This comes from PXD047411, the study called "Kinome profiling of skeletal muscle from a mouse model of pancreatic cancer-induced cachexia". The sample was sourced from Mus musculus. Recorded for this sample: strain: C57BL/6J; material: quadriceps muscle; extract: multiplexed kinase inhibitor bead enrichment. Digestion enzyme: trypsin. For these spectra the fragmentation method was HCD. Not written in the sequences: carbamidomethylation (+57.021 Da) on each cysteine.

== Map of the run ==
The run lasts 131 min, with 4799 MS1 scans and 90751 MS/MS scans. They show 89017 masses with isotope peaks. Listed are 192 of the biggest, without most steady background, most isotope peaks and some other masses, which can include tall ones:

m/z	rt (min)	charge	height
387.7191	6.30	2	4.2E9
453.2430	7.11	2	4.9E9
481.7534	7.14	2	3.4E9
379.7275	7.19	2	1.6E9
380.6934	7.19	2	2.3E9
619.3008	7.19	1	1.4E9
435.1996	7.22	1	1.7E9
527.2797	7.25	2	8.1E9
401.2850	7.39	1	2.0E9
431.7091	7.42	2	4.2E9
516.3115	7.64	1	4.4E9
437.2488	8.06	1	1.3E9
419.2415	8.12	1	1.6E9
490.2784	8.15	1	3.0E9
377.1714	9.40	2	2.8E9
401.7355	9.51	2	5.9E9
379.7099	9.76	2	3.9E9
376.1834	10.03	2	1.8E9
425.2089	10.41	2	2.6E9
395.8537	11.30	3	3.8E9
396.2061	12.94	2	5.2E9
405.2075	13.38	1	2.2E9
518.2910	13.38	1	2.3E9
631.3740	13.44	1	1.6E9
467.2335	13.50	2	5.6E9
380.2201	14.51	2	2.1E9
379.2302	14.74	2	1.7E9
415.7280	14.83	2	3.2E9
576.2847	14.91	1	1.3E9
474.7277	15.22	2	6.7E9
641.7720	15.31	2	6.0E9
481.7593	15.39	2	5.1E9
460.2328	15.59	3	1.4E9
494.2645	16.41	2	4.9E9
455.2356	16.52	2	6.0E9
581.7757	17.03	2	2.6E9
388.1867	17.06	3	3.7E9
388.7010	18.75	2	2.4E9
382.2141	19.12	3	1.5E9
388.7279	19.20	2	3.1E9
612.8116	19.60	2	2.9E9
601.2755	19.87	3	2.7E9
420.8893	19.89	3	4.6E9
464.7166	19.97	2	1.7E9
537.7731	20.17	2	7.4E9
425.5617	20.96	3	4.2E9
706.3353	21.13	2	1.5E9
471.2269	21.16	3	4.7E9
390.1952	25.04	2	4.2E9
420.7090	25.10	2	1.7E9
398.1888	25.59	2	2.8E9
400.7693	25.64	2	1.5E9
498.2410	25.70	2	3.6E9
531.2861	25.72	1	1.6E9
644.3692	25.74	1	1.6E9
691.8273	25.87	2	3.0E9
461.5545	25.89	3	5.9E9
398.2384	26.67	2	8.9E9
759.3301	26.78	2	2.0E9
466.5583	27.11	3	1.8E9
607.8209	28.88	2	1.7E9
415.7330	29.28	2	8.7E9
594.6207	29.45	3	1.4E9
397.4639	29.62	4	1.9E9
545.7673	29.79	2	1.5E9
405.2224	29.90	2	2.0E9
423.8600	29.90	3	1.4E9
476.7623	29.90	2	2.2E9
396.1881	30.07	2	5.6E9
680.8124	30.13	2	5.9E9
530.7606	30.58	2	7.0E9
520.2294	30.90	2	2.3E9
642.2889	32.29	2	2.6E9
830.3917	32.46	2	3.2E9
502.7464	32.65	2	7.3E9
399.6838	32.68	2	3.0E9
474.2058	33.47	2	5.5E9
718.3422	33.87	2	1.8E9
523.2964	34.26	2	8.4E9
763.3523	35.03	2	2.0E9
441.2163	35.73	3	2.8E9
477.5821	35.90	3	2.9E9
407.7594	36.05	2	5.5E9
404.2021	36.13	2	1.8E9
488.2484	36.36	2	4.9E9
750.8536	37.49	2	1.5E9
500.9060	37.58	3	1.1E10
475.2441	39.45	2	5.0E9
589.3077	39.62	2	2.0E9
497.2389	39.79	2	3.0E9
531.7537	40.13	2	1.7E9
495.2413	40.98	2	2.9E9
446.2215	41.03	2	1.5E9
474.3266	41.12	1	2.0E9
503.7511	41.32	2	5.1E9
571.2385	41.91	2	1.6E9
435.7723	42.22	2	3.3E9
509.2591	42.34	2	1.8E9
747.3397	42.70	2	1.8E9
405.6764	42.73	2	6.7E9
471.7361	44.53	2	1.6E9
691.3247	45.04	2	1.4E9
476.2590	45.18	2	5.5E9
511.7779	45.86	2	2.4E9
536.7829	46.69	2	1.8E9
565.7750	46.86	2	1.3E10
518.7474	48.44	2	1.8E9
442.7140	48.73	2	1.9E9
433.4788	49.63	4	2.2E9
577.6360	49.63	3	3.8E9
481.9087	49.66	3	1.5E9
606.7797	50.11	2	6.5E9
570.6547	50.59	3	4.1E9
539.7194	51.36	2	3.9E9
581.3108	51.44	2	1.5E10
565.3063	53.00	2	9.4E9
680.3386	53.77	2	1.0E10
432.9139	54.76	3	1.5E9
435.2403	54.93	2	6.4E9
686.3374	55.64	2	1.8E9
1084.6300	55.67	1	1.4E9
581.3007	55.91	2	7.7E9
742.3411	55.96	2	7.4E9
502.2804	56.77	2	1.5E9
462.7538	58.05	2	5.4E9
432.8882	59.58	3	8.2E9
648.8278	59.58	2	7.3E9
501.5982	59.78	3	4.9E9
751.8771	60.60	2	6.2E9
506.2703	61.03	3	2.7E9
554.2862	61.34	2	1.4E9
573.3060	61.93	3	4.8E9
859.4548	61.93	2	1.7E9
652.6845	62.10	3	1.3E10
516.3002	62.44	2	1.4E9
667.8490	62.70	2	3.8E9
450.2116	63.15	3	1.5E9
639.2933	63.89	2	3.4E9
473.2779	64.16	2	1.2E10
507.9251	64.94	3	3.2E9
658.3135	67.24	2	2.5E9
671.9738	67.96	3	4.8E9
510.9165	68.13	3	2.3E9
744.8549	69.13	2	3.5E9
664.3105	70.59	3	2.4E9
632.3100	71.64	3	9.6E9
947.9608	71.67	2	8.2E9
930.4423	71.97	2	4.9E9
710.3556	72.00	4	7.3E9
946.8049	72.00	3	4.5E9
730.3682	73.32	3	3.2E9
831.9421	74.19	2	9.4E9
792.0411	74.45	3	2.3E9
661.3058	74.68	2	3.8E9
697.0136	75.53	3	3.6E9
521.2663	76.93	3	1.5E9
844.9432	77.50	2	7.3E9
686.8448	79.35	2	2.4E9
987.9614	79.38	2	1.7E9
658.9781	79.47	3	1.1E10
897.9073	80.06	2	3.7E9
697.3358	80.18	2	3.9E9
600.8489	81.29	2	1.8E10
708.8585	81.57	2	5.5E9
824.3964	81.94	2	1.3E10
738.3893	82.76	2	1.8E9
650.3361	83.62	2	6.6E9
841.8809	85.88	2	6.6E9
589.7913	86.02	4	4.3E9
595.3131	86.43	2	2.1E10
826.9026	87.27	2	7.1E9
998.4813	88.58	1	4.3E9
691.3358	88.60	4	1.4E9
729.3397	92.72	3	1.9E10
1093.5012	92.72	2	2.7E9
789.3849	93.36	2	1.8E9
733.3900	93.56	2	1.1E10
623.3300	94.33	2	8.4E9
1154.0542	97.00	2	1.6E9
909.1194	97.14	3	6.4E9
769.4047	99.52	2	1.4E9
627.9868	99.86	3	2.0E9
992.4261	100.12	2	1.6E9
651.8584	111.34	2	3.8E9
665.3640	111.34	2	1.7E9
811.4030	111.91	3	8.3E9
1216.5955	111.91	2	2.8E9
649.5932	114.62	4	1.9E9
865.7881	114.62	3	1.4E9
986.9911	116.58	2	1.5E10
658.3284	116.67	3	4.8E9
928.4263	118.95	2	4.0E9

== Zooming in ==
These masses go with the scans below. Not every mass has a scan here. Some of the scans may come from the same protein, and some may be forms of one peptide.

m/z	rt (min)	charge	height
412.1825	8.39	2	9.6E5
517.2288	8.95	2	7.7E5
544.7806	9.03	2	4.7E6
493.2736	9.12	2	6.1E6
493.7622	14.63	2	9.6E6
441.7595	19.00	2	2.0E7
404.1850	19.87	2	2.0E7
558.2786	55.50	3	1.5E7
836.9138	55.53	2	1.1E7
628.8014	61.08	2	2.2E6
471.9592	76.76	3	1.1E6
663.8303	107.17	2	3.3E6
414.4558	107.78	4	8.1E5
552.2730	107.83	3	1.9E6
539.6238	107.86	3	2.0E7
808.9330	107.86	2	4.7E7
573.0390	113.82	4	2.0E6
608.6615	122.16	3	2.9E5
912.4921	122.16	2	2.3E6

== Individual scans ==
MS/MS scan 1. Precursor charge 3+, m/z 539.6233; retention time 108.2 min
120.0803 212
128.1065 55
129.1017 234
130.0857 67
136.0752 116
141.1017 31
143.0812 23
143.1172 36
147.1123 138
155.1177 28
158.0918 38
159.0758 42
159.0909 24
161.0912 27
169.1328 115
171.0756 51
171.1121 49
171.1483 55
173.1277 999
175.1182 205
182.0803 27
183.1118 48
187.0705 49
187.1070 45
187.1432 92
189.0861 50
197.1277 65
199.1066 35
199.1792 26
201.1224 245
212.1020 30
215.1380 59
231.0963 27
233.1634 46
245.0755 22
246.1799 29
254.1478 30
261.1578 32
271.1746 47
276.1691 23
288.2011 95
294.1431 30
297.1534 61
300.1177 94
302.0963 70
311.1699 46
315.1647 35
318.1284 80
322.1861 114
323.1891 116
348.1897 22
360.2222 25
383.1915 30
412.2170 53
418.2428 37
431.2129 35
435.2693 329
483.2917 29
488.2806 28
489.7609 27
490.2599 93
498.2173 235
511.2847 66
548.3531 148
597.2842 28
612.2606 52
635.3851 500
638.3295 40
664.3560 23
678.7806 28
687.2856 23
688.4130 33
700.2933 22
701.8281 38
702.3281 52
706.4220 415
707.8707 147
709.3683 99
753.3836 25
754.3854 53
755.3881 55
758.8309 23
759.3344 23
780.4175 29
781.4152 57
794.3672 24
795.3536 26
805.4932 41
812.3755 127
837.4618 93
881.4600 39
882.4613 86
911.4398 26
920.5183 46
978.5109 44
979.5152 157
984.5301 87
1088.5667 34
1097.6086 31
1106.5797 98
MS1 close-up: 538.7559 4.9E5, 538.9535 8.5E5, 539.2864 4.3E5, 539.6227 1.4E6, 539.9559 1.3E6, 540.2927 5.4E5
Matched peaks:
y1: 175.1182
y2: 288.2011
y3: 435.2693
y4: 548.3531
y5: 635.3851
y6: 706.4220
y7: 805.4932
y8: 920.5183
y10: 1106.5797
b2: 201.1224
b3: 315.1647
b4: 412.2170
b5: 511.2847
b8: 812.3755
b9: 911.4398
y1-NH3: 158.0918
y2-NH3: 271.1746
y3-NH3: 418.2428
y6-H2O: 688.4130
y10-H2O: 1088.5667
b2-H2O: 183.1118
b3-H2O: 297.1534
b8-H2O: 794.3672
b8-NH3: 795.3536
a2: 173.1277
a5: 483.2917
int. VA-CO: 143.1172
int. AS: 159.0758
int. PV-CO: 169.1328
int. VA: 171.1121
int. GE: 187.0705
int. PV: 197.1277
int. NP: 212.1020
int. IF-CO: 233.1634
int. ED: 245.0755
int. PVG: 254.1478
int. IF: 261.1578
int. GED: 302.0963
int. NPV: 311.1699
int. SIF: 348.1897
int. PVGE: 383.1915
int. PVGED: 498.2173
int. PVGEDV: 597.2842
Imm-F: 120.0803
Possible identities:
* VTNPVGEDVASIFLR | confident, 99%
Source protein: Myosin-binding protein C, fast-type (Mybpc2, Q5XKE0)

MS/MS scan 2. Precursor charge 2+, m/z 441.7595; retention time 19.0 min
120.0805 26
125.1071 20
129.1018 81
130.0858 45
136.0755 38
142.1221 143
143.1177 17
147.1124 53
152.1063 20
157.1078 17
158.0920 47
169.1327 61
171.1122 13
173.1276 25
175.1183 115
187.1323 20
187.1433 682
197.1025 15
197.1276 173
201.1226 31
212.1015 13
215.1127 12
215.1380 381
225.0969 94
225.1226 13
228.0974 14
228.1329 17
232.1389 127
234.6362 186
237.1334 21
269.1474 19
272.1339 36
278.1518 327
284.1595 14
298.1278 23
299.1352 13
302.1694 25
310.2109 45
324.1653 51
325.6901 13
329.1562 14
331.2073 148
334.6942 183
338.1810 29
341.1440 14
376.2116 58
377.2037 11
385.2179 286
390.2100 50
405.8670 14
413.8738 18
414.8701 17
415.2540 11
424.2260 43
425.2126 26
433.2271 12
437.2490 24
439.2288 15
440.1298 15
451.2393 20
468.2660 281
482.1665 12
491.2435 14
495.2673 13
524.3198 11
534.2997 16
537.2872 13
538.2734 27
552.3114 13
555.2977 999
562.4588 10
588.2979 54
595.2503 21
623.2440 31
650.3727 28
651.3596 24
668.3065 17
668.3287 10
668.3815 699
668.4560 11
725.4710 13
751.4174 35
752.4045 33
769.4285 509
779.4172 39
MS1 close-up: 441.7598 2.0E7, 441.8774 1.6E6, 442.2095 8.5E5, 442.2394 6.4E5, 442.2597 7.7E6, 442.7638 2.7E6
Matched peaks:
y1: 175.1183
y2: 232.1389
y3: 331.2073
y4: 468.2660
y4++: 234.6362
y5: 555.2977
y5++: 278.1518
y6: 668.3815
y6++: 334.6942
y7: 769.4285
y7++: 385.2179
b2: 215.1380
b4: 415.2540
b5: 552.3114
y1-H2O: 157.1078
y1-NH3: 158.0920
y2-NH3: 215.1127
y4-NH3: 451.2393
y5-H2O: 537.2872
y5-NH3: 538.2734
y5-H2O++: 269.1474
y6-H2O: 650.3727
y6-NH3: 651.3596
y6-H2O++: 325.6901
y7-H2O: 751.4174
y7-NH3: 752.4045
y7-H2O++: 376.2116
b2-H2O: 197.1276
b3-H2O: 310.2109
b5-H2O: 534.2997
a2: 187.1433
a5: 524.3198
int. IS-CO: 173.1276
int. SH-CO: 197.1025
int. IS: 201.1226
int. SH: 225.0969
int. HV: 237.1334
int. TIS-H2O: 284.1595
int. TIS: 302.1694
int. SHV: 324.1653
int. ISH: 338.1810
int. ISHV: 437.2490
int. TISH: 439.2288
Possible identities:
* ITISHVGR | confident, 99%
Source protein: Myosin-binding protein C, fast-type (Mybpc2, Q5XKE0)

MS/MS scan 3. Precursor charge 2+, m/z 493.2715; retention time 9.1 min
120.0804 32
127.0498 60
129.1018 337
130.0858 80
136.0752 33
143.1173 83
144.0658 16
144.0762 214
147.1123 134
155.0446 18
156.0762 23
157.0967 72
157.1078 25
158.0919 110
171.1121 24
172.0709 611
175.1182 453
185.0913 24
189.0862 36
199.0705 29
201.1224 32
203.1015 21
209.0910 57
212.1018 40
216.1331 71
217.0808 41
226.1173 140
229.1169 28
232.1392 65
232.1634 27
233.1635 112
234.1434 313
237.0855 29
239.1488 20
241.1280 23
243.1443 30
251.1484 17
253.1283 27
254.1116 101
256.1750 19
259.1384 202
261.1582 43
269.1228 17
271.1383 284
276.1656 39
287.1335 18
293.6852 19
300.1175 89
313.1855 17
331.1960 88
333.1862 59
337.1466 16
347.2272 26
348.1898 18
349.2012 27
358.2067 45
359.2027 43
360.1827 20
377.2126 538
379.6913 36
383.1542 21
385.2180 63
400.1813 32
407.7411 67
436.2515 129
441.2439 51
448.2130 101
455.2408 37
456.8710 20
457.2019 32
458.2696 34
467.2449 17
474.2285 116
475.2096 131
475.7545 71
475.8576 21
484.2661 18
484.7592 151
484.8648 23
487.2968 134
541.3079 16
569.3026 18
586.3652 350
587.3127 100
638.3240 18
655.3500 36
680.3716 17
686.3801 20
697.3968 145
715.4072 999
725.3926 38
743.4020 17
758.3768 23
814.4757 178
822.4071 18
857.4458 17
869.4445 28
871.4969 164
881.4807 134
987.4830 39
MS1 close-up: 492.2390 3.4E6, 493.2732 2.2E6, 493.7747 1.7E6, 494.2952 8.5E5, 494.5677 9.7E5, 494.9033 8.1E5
Matched peaks:
y1: 147.1123
y2: 234.1434
y3: 331.1960
y4: 487.2968
y5: 586.3652
y5++: 293.6852
y6: 715.4072
y6++: 358.2067
y7: 814.4757
y7++: 407.7411
y8: 871.4969
y8++: 436.2515
b2: 172.0709
b3: 271.1383
b4: 400.1813
b6: 655.3500
y1-H2O: 129.1018
y1-NH3: 130.0858
y2-H2O: 216.1331
y3-H2O: 313.1855
y6-H2O: 697.3968
y6-H2O++: 349.2012
b2-NH3: 155.0446
b3-H2O: 253.1283
b3-NH3: 254.1116
b4-NH3: 383.1542
b6-NH3: 638.3240
b8-NH3: 822.4071
a2: 144.0762
a3: 243.1443
parent-H2O++: 484.2661
parent-NH3++: 484.7592
int. GV: 157.0967
int. PS: 185.0913
int. VE-CO: 201.1224
int. VE: 229.1169
int. VR: 256.1750
int. EVR: 385.2180
Possible identities:
* NGVEVRPSK | confident, 99%
Source protein: Myosin-binding protein C, fast-type (Mybpc2, Q5XKE0)

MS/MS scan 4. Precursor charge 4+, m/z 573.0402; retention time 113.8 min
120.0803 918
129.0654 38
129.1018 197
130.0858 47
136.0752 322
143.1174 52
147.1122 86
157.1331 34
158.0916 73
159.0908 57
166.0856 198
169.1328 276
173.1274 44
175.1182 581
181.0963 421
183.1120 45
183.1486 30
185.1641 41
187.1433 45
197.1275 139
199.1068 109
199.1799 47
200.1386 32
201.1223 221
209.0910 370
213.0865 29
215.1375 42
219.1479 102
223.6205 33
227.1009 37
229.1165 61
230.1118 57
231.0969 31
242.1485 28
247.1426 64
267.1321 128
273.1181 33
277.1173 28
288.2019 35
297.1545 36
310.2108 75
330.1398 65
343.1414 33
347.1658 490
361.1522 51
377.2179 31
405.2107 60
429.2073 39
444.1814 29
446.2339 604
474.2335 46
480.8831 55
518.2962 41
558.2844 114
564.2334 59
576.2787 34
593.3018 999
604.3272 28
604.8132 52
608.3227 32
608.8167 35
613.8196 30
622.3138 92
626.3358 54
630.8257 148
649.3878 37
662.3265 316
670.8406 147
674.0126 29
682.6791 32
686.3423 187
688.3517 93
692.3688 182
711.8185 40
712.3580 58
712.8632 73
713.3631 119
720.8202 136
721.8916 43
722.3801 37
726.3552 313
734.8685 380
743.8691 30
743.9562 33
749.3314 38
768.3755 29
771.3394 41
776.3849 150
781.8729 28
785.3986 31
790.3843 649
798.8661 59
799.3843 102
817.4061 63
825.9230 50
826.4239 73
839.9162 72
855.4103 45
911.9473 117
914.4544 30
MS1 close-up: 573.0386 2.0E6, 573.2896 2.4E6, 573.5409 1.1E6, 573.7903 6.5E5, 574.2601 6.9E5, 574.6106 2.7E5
Matched peaks:
y1: 175.1182
y3: 347.1658
y4: 446.2339
y4++: 223.6205
y5: 593.3018
y5++: 297.1545
y6: 692.3688
y12++: 720.8202
y13++: 771.3394
b2: 227.1009
b6: 649.3878
y1-NH3: 158.0916
y2-NH3: 273.1181
y3-NH3: 330.1398
y4-NH3: 429.2073
y5-NH3: 576.2787
y12-H2O++: 711.8185
b2-H2O: 209.0910
b4-H2O: 405.2107
b5-H2O: 518.2962
a2: 199.1068
int. PV-CO: 169.1328
int. VT-CO: 173.1274
int. VT-H2O: 183.1120
int. PV: 197.1275
int. VT: 201.1223
int. VF-CO: 219.1479
int. VF: 247.1426
int. PVL: 310.2108
Imm-F: 120.0803
Possible identities:
* EPPVLIVTPLEDQQVFVGDR with a calcium ion in place of two protons (+37.947 Da); the site is not settled | tentative, 40%
Source protein: Myosin-binding protein C, fast-type (Mybpc2, Q5XKE0), if the peptide is right

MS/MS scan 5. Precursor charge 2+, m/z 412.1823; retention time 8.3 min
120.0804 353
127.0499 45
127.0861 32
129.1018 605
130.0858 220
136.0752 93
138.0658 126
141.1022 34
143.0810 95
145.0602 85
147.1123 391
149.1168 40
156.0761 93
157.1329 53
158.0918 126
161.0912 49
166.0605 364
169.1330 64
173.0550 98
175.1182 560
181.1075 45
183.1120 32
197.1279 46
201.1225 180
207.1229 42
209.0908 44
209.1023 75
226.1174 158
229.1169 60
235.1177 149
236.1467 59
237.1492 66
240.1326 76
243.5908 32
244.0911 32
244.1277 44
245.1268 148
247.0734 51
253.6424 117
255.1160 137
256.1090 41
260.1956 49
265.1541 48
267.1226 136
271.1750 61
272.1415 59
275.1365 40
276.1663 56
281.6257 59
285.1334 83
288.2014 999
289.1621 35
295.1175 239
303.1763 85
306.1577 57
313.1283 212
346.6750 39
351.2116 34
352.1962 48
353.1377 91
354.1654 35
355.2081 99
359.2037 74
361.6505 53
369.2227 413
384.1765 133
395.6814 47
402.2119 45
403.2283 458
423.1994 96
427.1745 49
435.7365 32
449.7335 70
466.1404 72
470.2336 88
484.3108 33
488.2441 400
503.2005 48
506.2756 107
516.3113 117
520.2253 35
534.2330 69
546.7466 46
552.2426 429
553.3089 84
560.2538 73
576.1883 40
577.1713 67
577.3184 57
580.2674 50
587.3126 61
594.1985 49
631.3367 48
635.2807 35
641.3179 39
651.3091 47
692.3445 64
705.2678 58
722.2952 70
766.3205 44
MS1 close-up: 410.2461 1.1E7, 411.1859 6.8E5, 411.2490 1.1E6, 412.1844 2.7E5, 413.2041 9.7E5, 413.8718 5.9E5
Matched peaks:
y1: 175.1182
y2: 276.1663
y3: 423.1994
y4: 552.2426
y5: 651.3091
b2: 173.0550
y1-NH3: 158.0918
y3-CH4SO: 359.2037
y4-CH4SO: 488.2441
y4-H2O: 534.2330
y5-CH4SO: 587.3126
a2: 145.0602
a3: 244.1277
Possible identities:
* DGVEM(+15.99)TR | fairly confident, 90%
Source protein: Myosin-binding protein C, fast-type (Mybpc2, Q5XKE0)

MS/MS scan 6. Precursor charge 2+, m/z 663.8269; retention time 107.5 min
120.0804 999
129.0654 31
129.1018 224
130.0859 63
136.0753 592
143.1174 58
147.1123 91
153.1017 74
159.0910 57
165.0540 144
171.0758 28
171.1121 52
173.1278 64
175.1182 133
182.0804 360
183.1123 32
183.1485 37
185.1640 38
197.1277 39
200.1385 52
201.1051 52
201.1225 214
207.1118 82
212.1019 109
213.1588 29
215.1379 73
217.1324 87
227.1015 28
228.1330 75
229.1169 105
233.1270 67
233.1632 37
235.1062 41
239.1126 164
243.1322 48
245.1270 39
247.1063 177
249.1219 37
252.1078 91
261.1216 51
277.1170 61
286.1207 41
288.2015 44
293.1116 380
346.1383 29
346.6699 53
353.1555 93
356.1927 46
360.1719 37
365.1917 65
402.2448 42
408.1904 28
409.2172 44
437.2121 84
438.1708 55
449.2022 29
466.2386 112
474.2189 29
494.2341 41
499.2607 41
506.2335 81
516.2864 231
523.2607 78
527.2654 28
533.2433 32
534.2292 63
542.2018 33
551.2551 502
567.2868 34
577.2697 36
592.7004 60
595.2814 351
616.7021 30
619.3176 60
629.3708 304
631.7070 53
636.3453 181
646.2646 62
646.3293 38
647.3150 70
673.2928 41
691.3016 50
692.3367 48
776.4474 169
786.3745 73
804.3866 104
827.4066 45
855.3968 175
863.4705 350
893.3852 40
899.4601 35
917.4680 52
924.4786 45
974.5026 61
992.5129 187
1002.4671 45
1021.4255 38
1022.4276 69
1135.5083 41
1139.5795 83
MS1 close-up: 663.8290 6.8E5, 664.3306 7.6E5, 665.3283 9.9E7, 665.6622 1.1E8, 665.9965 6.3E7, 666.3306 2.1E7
Matched peaks:
y1: 182.0804
b2: 171.1121
b5: 356.1927
b9: 804.3866
b10: 917.4680
y2-H2O: 293.1116
b2-H2O: 153.1017
b9-H2O: 786.3745
b10-H2O: 899.4601
a2: 143.1174
Imm-Y: 136.0753
Possible identities:
* IGAGGIDGYLVEY | leaning, 75%
Source protein: Myosin-binding protein C, fast-type (Mybpc2, Q5XKE0), if the peptide is right

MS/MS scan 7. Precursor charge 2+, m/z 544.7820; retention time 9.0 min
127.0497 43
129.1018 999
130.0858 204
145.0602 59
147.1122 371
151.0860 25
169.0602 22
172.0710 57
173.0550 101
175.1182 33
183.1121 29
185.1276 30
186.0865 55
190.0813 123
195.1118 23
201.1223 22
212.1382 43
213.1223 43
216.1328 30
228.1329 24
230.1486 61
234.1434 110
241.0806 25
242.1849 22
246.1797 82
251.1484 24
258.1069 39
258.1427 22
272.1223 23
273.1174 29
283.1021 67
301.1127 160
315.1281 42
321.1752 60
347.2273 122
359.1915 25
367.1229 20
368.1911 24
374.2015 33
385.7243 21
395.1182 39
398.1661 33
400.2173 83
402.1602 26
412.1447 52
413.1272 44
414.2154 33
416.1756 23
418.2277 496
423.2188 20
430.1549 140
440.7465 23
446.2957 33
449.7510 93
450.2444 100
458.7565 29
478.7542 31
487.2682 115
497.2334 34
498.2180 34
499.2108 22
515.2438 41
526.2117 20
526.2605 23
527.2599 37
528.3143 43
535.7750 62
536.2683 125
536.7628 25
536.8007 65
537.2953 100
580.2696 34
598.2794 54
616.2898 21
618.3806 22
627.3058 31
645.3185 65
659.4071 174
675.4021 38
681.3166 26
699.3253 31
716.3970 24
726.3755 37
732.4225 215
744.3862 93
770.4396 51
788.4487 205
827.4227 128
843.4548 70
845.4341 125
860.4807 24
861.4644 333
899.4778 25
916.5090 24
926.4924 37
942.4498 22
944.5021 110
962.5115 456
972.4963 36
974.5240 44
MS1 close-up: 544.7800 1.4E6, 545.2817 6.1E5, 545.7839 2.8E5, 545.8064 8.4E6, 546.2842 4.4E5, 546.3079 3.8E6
Matched peaks:
y1: 147.1122
y2: 234.1434
y3: 321.1752
y4: 418.2277
y6: 659.4071
y7: 788.4487
y8: 916.5090
y8++: 458.7565
y9++: 487.2682
b2: 173.0550
b3: 301.1127
b4: 430.1549
b9: 942.4498
y1-H2O: 129.1018
y1-NH3: 130.0858
y2-H2O: 216.1328
y4-H2O: 400.2173
y5-H2O: 528.3143
y7-H2O: 770.4396
y7-H2O++: 385.7243
y8-NH3: 899.4778
y8-H2O++: 449.7510
y8-NH3++: 450.2444
y9-NH3++: 478.7542
b3-H2O: 283.1021
b4-H2O: 412.1447
b4-NH3: 413.1272
b5-NH3: 526.2117
a2: 145.0602
a3: 273.1174
a4: 402.1602
parent-H2O++: 535.7750
parent-NH3++: 536.2683
int. PSS: 272.1223
int. GQE: 315.1281
Possible identities:
* N(+0.98)GQEIKPSSK | confident, 99%
Source protein: Myosin-binding protein C, fast-type (Mybpc2, Q5XKE0)

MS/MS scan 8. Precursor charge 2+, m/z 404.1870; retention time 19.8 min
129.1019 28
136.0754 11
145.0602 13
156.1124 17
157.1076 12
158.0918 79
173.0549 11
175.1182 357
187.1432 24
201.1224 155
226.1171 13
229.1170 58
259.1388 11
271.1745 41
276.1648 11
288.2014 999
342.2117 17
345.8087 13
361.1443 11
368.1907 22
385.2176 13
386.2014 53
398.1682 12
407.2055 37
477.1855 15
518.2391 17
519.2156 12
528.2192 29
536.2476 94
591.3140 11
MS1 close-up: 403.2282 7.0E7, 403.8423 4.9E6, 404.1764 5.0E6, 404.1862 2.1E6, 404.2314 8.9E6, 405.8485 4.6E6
Against scan 5, this peptide measures about 15.99 Da lighter. Recurring here: that scan's b2, y1 and y2. Moved by the same mass: scan 5's y3 to 407.2055, y4 to 536.2476.
Matched peaks:
y1: 175.1182
y2: 276.1648
y3: 407.2055
y4: 536.2476
b2: 173.0549
y1-H2O: 157.1076
y1-NH3: 158.0918
y2-NH3: 259.1388
y4-H2O: 518.2391
y4-NH3: 519.2156
a2: 145.0602
Possible identities:
* DGVEMTR | confident, 99%
Source protein: Myosin-binding protein C, fast-type (Mybpc2, Q5XKE0)

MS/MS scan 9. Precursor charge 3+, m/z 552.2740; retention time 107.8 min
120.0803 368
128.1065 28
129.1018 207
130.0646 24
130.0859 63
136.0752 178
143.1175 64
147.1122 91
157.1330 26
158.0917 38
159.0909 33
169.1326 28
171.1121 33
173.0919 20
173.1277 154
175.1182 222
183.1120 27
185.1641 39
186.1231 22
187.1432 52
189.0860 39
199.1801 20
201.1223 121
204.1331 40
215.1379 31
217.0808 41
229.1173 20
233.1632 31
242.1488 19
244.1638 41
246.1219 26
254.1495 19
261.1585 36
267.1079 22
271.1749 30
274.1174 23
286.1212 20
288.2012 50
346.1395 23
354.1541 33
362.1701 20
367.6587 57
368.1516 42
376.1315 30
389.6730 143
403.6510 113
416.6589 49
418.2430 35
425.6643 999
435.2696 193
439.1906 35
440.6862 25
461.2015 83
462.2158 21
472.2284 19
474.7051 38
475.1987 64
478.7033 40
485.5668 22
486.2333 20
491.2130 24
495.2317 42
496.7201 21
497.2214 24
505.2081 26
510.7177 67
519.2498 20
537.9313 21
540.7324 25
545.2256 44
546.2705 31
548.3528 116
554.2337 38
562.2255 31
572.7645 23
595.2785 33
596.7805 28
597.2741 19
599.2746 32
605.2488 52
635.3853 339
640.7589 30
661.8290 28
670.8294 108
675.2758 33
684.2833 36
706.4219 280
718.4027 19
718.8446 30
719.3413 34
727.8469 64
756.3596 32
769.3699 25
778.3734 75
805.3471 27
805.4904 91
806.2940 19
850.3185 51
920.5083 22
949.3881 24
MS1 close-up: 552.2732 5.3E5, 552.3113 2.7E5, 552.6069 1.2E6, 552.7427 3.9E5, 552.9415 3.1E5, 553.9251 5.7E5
Compared with scan 1, this peptide measures about 37.95 Da heavier. Shared peaks include scan 1's y1, y2, y3, y4, y5, y6, y7 and y8. Shifted by that mass: scan 1's b8 to 850.3185, b9 to 949.3881.
Matched peaks:
y1: 175.1182
y2: 288.2012
y3: 435.2696
y4: 548.3528
y5: 635.3853
y6: 706.4219
y7: 805.4904
y8: 920.5083
y10++: 572.7645
y12++: 670.8294
y13++: 727.8469
y13+++: 485.5668
y14++: 778.3734
y14+++: 519.2498
b2: 201.1223
b8: 850.3185
b9: 949.3881
y1-NH3: 158.0917
y2-NH3: 271.1749
y3-NH3: 418.2430
y13-H2O++: 718.8446
y13-NH3++: 719.3413
y14-H2O++: 769.3699
b2-H2O: 183.1120
a2: 173.1277
parent-H2O+++: 546.2705
int. PVG: 254.1495
Imm-F: 120.0803
Possible identities:
* VTNPVGEDVASIFLR and a calcium ion in place of two protons (+37.947 Da), position not fixed by the fragments | fairly confident, 90%
Source protein: Myosin-binding protein C, fast-type (Mybpc2, Q5XKE0)

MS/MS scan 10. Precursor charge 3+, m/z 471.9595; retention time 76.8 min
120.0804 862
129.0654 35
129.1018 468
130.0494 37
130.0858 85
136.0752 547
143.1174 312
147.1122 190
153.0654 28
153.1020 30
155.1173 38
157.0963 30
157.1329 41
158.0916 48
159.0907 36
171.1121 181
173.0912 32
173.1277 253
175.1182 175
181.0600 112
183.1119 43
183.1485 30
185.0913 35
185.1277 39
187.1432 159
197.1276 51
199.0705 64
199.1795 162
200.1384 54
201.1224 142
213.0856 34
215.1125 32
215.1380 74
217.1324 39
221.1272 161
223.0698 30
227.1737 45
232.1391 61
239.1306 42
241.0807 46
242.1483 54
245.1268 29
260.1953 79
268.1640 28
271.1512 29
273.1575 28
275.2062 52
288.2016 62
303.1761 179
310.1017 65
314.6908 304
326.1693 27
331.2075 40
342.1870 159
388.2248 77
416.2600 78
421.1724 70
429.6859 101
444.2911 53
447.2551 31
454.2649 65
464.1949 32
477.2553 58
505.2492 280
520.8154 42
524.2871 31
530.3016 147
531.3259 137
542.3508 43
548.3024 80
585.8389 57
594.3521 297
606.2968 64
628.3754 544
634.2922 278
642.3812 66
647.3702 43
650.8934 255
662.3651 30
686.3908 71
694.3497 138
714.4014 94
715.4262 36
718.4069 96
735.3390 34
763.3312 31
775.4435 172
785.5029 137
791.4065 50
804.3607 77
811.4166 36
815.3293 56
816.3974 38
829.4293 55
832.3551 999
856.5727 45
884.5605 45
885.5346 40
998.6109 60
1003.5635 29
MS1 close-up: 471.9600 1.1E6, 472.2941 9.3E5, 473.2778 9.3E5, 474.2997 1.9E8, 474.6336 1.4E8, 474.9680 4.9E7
Matched peaks:
y1: 175.1182
y2: 232.1391
y3: 303.1761
y4: 416.2600
y5: 530.3016
y7: 686.3908
y10++: 520.8154
y11++: 594.3521
y12++: 650.8934
b2: 227.1737
b7: 785.5029
b8: 884.5605
b9: 998.6109
y1-NH3: 158.0916
y2-NH3: 215.1125
y11-NH3++: 585.8389
y12-NH3++: 642.3812
a2: 199.1795
a8: 856.5727
int. IAG: 242.1483
Imm-F: 120.0804
Possible identities:
* ILFRVVGVNIAGR | confident, 99%
Source protein: Myosin-binding protein C, fast-type (Mybpc2, Q5XKE0)

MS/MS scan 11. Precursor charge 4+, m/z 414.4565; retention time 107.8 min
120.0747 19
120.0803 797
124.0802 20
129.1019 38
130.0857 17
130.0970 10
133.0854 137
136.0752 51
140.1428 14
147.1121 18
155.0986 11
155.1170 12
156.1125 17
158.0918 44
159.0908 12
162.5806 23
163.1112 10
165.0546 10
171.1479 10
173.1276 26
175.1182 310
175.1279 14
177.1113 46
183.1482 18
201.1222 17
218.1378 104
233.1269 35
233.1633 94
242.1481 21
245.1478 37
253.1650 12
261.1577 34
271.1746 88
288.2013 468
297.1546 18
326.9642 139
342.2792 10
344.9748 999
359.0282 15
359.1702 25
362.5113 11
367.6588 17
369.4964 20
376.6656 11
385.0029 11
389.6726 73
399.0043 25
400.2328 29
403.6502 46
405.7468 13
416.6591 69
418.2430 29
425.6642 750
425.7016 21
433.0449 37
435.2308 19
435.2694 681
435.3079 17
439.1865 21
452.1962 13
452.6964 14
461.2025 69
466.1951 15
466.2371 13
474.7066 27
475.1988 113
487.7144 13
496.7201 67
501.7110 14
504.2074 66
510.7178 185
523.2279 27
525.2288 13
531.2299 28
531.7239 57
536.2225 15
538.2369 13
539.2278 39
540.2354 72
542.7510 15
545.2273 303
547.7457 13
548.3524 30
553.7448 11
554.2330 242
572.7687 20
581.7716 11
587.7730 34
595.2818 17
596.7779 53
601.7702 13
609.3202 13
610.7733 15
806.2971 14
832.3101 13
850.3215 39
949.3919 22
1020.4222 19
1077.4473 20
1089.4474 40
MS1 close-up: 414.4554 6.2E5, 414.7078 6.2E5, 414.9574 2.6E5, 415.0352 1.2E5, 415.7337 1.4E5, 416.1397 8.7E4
Same neutral mass as scan 9, in a different charge state and at about the same time. Shared peaks include scan 9's b2, b8, b9, y1, y2, y3, y4 and y10++.
Matched peaks:
y1: 175.1182
y2: 288.2013
y3: 435.2694
y3++: 218.1378
y4: 548.3524
y10++: 572.7687
b2: 201.1222
b8: 850.3215
b9: 949.3919
b10: 1020.4222
y1-NH3: 158.0918
y2-NH3: 271.1746
y3-NH3: 418.2430
b3-H2O: 297.1546
b8-H2O: 832.3101
b11-H2O: 1089.4474
a2: 173.1276
Imm-F: 120.0803
Possible identities:
* VTNPVGEDVASIFLR + a calcium ion in place of two protons (+37.947 Da) (site open) | fairly confident, 90%
Source protein: Myosin-binding protein C, fast-type (Mybpc2, Q5XKE0)

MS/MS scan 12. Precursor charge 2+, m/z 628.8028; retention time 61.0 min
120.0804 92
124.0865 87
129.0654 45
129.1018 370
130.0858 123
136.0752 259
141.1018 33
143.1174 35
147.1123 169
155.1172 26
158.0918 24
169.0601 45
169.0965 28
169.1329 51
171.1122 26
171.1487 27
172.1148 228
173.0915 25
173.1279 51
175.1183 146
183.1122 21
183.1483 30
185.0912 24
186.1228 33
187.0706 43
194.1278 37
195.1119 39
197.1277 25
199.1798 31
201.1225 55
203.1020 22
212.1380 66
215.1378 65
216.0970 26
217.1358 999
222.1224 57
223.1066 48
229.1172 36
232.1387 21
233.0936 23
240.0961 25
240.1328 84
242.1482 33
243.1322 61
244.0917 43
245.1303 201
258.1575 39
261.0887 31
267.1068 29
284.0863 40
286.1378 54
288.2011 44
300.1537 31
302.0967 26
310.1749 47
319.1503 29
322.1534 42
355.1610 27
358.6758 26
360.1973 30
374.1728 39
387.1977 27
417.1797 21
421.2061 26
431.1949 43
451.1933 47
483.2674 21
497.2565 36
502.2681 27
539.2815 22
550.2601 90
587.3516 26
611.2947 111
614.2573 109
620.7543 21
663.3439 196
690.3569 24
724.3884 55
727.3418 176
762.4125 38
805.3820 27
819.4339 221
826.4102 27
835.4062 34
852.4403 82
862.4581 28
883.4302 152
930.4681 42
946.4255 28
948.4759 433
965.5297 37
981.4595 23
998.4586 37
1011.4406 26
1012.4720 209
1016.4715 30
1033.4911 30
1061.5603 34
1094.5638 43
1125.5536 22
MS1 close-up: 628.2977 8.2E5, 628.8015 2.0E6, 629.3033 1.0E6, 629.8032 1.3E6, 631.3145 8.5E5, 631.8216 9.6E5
Matched peaks:
y1: 175.1183
y2: 322.1534
y3: 451.1933
y4: 614.2573
y5: 727.3418
y6: 826.4102
y7: 883.4302
y8: 1012.4720
y9: 1125.5536
b2: 245.1303
b3: 374.1728
b4: 431.1949
y1-NH3: 158.0918
y3-CH4SO: 387.1977
y4-CH4SO: 550.2601
y5-CH4SO: 663.3439
y6-CH4SO: 762.4125
y7-CH4SO: 819.4339
y8-CH4SO: 948.4759
y9-CH4SO: 1061.5603
a2: 217.1358
int. EGV: 286.1378
int. IEG: 300.1537
Imm-Y: 136.0752
Possible identities:
* MIEGVLYEM(+15.99)R | confident, 99%
Source protein: Myosin-binding protein C, fast-type (Mybpc2, Q5XKE0)

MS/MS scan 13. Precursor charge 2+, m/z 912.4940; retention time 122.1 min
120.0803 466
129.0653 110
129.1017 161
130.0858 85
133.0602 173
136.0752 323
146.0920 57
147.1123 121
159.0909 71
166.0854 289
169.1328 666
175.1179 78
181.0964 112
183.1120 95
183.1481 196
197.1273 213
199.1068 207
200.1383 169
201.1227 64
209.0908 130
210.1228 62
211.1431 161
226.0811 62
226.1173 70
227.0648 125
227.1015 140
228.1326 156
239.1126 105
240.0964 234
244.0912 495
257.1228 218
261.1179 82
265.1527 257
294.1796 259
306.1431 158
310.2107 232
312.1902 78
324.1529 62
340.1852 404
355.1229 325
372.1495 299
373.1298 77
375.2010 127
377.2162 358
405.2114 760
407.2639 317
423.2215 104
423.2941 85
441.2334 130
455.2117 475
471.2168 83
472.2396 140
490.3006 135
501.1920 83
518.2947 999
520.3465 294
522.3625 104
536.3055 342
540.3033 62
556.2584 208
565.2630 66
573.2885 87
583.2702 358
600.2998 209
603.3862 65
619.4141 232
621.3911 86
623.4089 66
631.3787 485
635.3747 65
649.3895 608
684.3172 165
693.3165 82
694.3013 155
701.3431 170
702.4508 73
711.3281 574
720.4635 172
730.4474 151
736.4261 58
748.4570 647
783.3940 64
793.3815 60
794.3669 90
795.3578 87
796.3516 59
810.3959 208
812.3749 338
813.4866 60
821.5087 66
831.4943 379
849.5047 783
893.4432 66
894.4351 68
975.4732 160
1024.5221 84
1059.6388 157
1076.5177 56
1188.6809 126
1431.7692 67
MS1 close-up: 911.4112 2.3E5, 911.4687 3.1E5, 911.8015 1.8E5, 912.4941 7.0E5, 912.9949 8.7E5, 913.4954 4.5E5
Matched peaks:
y1: 166.0854
y2: 265.1527
y8: 975.4732
y9: 1076.5177
b2: 227.1015
b3: 324.1529
b4: 423.2215
b5: 536.3055
b6: 649.3895
b7: 748.4570
b8: 849.5047
b10: 1059.6388
b11: 1188.6809
b13: 1431.7692
y3-H2O: 375.2010
b2-H2O: 209.0908
b3-H2O: 306.1431
b4-H2O: 405.2114
b5-H2O: 518.2947
b6-H2O: 631.3787
b7-H2O: 730.4474
b8-H2O: 831.4943
a2: 199.1068
a6: 621.3911
a7: 720.4635
a8: 821.5087
int. PPV: 294.1796
int. PVL: 310.2107
int. TPL: 312.1902
int. PLE: 340.1852
int. DQQ: 372.1495
int. PPVL: 407.2639
int. PVLI: 423.2941
int. TPLE: 441.2334
int. PLED: 455.2117
int. DQQV: 471.2168
int. EDQQ: 501.1920
int. PPVLI: 520.3465
int. PVLIV: 522.3625
int. PLEDQ: 583.2702
int. PPVLIV: 619.4141
int. PVLIVT: 623.4089
int. PLEDQQ: 711.3281
Imm-F: 120.0803
Possible identities:
* EPPVLIVTPLEDQQVF | confident, 99%
Source protein: Myosin-binding protein C, fast-type (Mybpc2, Q5XKE0)

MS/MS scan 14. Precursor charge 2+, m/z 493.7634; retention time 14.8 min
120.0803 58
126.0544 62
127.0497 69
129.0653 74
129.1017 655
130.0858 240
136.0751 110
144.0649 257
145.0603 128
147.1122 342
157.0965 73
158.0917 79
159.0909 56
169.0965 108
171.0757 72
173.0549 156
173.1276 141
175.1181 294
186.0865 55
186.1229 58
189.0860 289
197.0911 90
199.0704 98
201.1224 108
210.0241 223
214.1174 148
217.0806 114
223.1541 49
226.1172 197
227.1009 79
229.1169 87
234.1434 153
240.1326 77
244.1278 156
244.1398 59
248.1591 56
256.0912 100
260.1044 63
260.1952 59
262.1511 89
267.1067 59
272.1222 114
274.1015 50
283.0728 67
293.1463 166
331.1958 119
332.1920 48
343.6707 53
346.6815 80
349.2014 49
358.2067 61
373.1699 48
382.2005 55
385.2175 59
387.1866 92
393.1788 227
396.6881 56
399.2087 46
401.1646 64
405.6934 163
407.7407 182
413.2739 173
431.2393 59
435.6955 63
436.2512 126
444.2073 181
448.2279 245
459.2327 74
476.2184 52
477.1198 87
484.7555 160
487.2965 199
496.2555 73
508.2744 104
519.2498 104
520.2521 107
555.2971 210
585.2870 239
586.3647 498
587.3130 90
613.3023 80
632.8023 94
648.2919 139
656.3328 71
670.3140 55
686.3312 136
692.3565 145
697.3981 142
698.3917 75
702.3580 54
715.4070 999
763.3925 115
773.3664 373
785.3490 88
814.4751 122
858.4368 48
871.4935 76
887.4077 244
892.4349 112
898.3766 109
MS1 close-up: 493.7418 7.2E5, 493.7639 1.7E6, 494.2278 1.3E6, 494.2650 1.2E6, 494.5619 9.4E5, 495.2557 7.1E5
Compared with scan 3, the neutral mass is about 0.98 Da heavier. Recurring here: scan 3's y4, y5, y6, y6++, y7, y7++, y8 and y8++. Moved by the same mass: that scan's b2 to 173.0549, b3 to 272.1222, b4 to 401.1646, b6 to 656.3328.
Matched peaks:
y1: 147.1122
y2: 234.1434
y3: 331.1958
y4: 487.2965
y5: 586.3647
y6: 715.4070
y6++: 358.2067
y7: 814.4751
y7++: 407.7407
y8: 871.4935
y8++: 436.2512
b2: 173.0549
b3: 272.1222
b4: 401.1646
b6: 656.3328
y1-H2O: 129.1017
y1-NH3: 130.0858
y6-H2O: 697.3981
y6-H2O++: 349.2014
a2: 145.0603
a3: 244.1278
a4: 373.1699
parent-H2O++: 484.7555
int. EVR: 385.2175
Possible identities:
* N(+0.98)GVEVRPSK | confident, 99%
Source protein: Myosin-binding protein C, fast-type (Mybpc2, Q5XKE0)

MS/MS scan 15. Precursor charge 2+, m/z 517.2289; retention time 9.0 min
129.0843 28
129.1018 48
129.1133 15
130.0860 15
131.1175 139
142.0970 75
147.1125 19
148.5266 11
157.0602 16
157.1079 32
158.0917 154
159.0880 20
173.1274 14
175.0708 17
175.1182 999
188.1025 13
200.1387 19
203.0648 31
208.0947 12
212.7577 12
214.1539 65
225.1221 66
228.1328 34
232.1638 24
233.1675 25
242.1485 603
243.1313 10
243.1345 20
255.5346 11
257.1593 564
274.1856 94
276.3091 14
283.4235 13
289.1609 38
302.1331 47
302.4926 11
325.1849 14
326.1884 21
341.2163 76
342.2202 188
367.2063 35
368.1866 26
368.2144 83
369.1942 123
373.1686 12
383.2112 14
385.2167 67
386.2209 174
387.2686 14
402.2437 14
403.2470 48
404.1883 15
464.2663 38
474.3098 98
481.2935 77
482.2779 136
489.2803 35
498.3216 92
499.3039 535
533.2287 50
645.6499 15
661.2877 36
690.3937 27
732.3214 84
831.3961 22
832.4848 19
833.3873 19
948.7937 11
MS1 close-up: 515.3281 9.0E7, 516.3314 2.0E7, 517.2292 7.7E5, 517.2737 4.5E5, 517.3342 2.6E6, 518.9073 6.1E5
Matched peaks:
y1: 175.1182
y3: 289.1609
y4: 404.1883
y5: 533.2287
y6: 661.2877
y7: 732.3214
y8: 831.3961
b2: 203.0648
b3: 302.1331
b4: 373.1686
y1-H2O: 157.1079
y1-NH3: 158.0917
a2: 175.0708
Imm-R: 129.1133
Possible identities:
* SDVAQEDGGR | confident, 99%
Source protein: Myosin-binding protein C, fast-type (Mybpc2, Q5XKE0)

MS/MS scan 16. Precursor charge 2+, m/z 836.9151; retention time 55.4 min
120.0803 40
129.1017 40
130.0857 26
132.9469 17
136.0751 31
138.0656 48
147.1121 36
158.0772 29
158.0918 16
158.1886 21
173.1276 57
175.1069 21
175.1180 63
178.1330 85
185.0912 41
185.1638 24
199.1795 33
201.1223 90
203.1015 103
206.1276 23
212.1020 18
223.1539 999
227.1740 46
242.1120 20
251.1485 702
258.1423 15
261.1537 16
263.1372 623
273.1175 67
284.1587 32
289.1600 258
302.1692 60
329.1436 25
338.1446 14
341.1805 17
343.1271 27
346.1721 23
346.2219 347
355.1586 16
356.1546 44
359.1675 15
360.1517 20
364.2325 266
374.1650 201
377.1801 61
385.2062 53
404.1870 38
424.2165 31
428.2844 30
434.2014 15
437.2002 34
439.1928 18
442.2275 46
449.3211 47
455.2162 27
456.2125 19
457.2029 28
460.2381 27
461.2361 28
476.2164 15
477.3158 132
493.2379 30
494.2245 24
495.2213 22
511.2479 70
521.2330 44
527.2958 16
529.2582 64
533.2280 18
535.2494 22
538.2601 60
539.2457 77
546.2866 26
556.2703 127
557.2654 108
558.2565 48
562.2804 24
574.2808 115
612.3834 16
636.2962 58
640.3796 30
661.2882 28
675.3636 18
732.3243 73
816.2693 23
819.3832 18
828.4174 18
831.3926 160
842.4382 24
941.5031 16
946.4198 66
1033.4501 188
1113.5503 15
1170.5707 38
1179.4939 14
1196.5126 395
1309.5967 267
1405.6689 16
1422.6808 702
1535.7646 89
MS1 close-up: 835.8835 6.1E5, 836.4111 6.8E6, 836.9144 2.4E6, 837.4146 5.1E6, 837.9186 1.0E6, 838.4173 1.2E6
Compared with scan 15, the neutral mass is about 639.37 Da heavier. Recurring here: that scan's y1, y3, y4, y5, y6, y7 and y8. Shifted by that mass: scan 15's b2 to 842.4382 (b7 here), b3 to 941.5031 (b8 here).
Matched peaks:
y1: 175.1180
y3: 289.1600
y4: 404.1870
y5: 533.2280
y6: 661.2882
y7: 732.3243
y8: 831.3926
y9: 946.4198
y10: 1033.4501
y11: 1196.5126
y12: 1309.5967
y13: 1422.6808
y14: 1535.7646
b2: 251.1485
b3: 364.2325
b4: 477.3158
b5: 640.3796
b7: 842.4382
b8: 941.5031
y1-NH3: 158.0918
y11-NH3: 1179.4939
b3-H2O: 346.2219
a2: 223.1539
a4: 449.3211
a5: 612.3834
int. IL-CO: 199.1795
int. IL: 227.1740
int. AQE: 329.1436
Imm-Y: 136.0751
Possible identities:
* HILIYSDVAQEDGGR | confident, 99%
Source protein: Myosin-binding protein C, fast-type (Mybpc2, Q5XKE0)

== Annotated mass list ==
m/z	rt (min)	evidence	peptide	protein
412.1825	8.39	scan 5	DGVEM(+15.99)TR	Mybpc2
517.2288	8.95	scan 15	SDVAQEDGGR	Mybpc2
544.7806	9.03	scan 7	N(+0.98)GQEIKPSSK	Mybpc2
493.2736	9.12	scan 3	NGVEVRPSK	Mybpc2
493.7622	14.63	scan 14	N(+0.98)GVEVRPSK	Mybpc2
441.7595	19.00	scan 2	ITISHVGR	Mybpc2
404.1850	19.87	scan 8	DGVEMTR	Mybpc2
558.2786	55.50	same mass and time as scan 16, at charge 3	HILIYSDVAQEDGGR	Mybpc2
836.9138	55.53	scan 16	HILIYSDVAQEDGGR	Mybpc2
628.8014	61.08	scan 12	MIEGVLYEM(+15.99)R	Mybpc2
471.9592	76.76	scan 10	ILFRVVGVNIAGR	Mybpc2
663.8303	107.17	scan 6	IGAGGIDGYLVEY (uncertain)	Mybpc2, if the peptide is right
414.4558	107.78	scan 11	VTNPVGEDVASIFLR with a calcium ion in place of two protons (+37.947 Da) (unlocalised)	Mybpc2
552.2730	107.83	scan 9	VTNPVGEDVASIFLR plus a calcium ion in place of two protons (+37.947 Da), site not determined	Mybpc2
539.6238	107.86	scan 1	VTNPVGEDVASIFLR	Mybpc2
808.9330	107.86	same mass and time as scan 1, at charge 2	VTNPVGEDVASIFLR	Mybpc2
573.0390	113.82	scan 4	EPPVLIVTPLEDQQVFVGDR + a calcium ion in place of two protons (+37.947 Da) (site open) (only a guess)	Mybpc2, if the peptide is right
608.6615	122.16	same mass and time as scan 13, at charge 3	EPPVLIVTPLEDQQVF	Mybpc2
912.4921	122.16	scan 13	EPPVLIVTPLEDQQVF	Mybpc2

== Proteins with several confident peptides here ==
- Scans 1, 2, 3, 5, 7, 8, 9, 10, 11, 12, 13, 14, 15 and 16: 10 peptides of Myosin-binding protein C, fast-type (Mybpc2, Q5XKE0). These scans cover residues 287-296, 338-353, 376-382, 399-413, 469-477, 479-486, 615-629, 698-707 and 802-814 of its 1136 residues. Scans 4 and 6 may belong here too.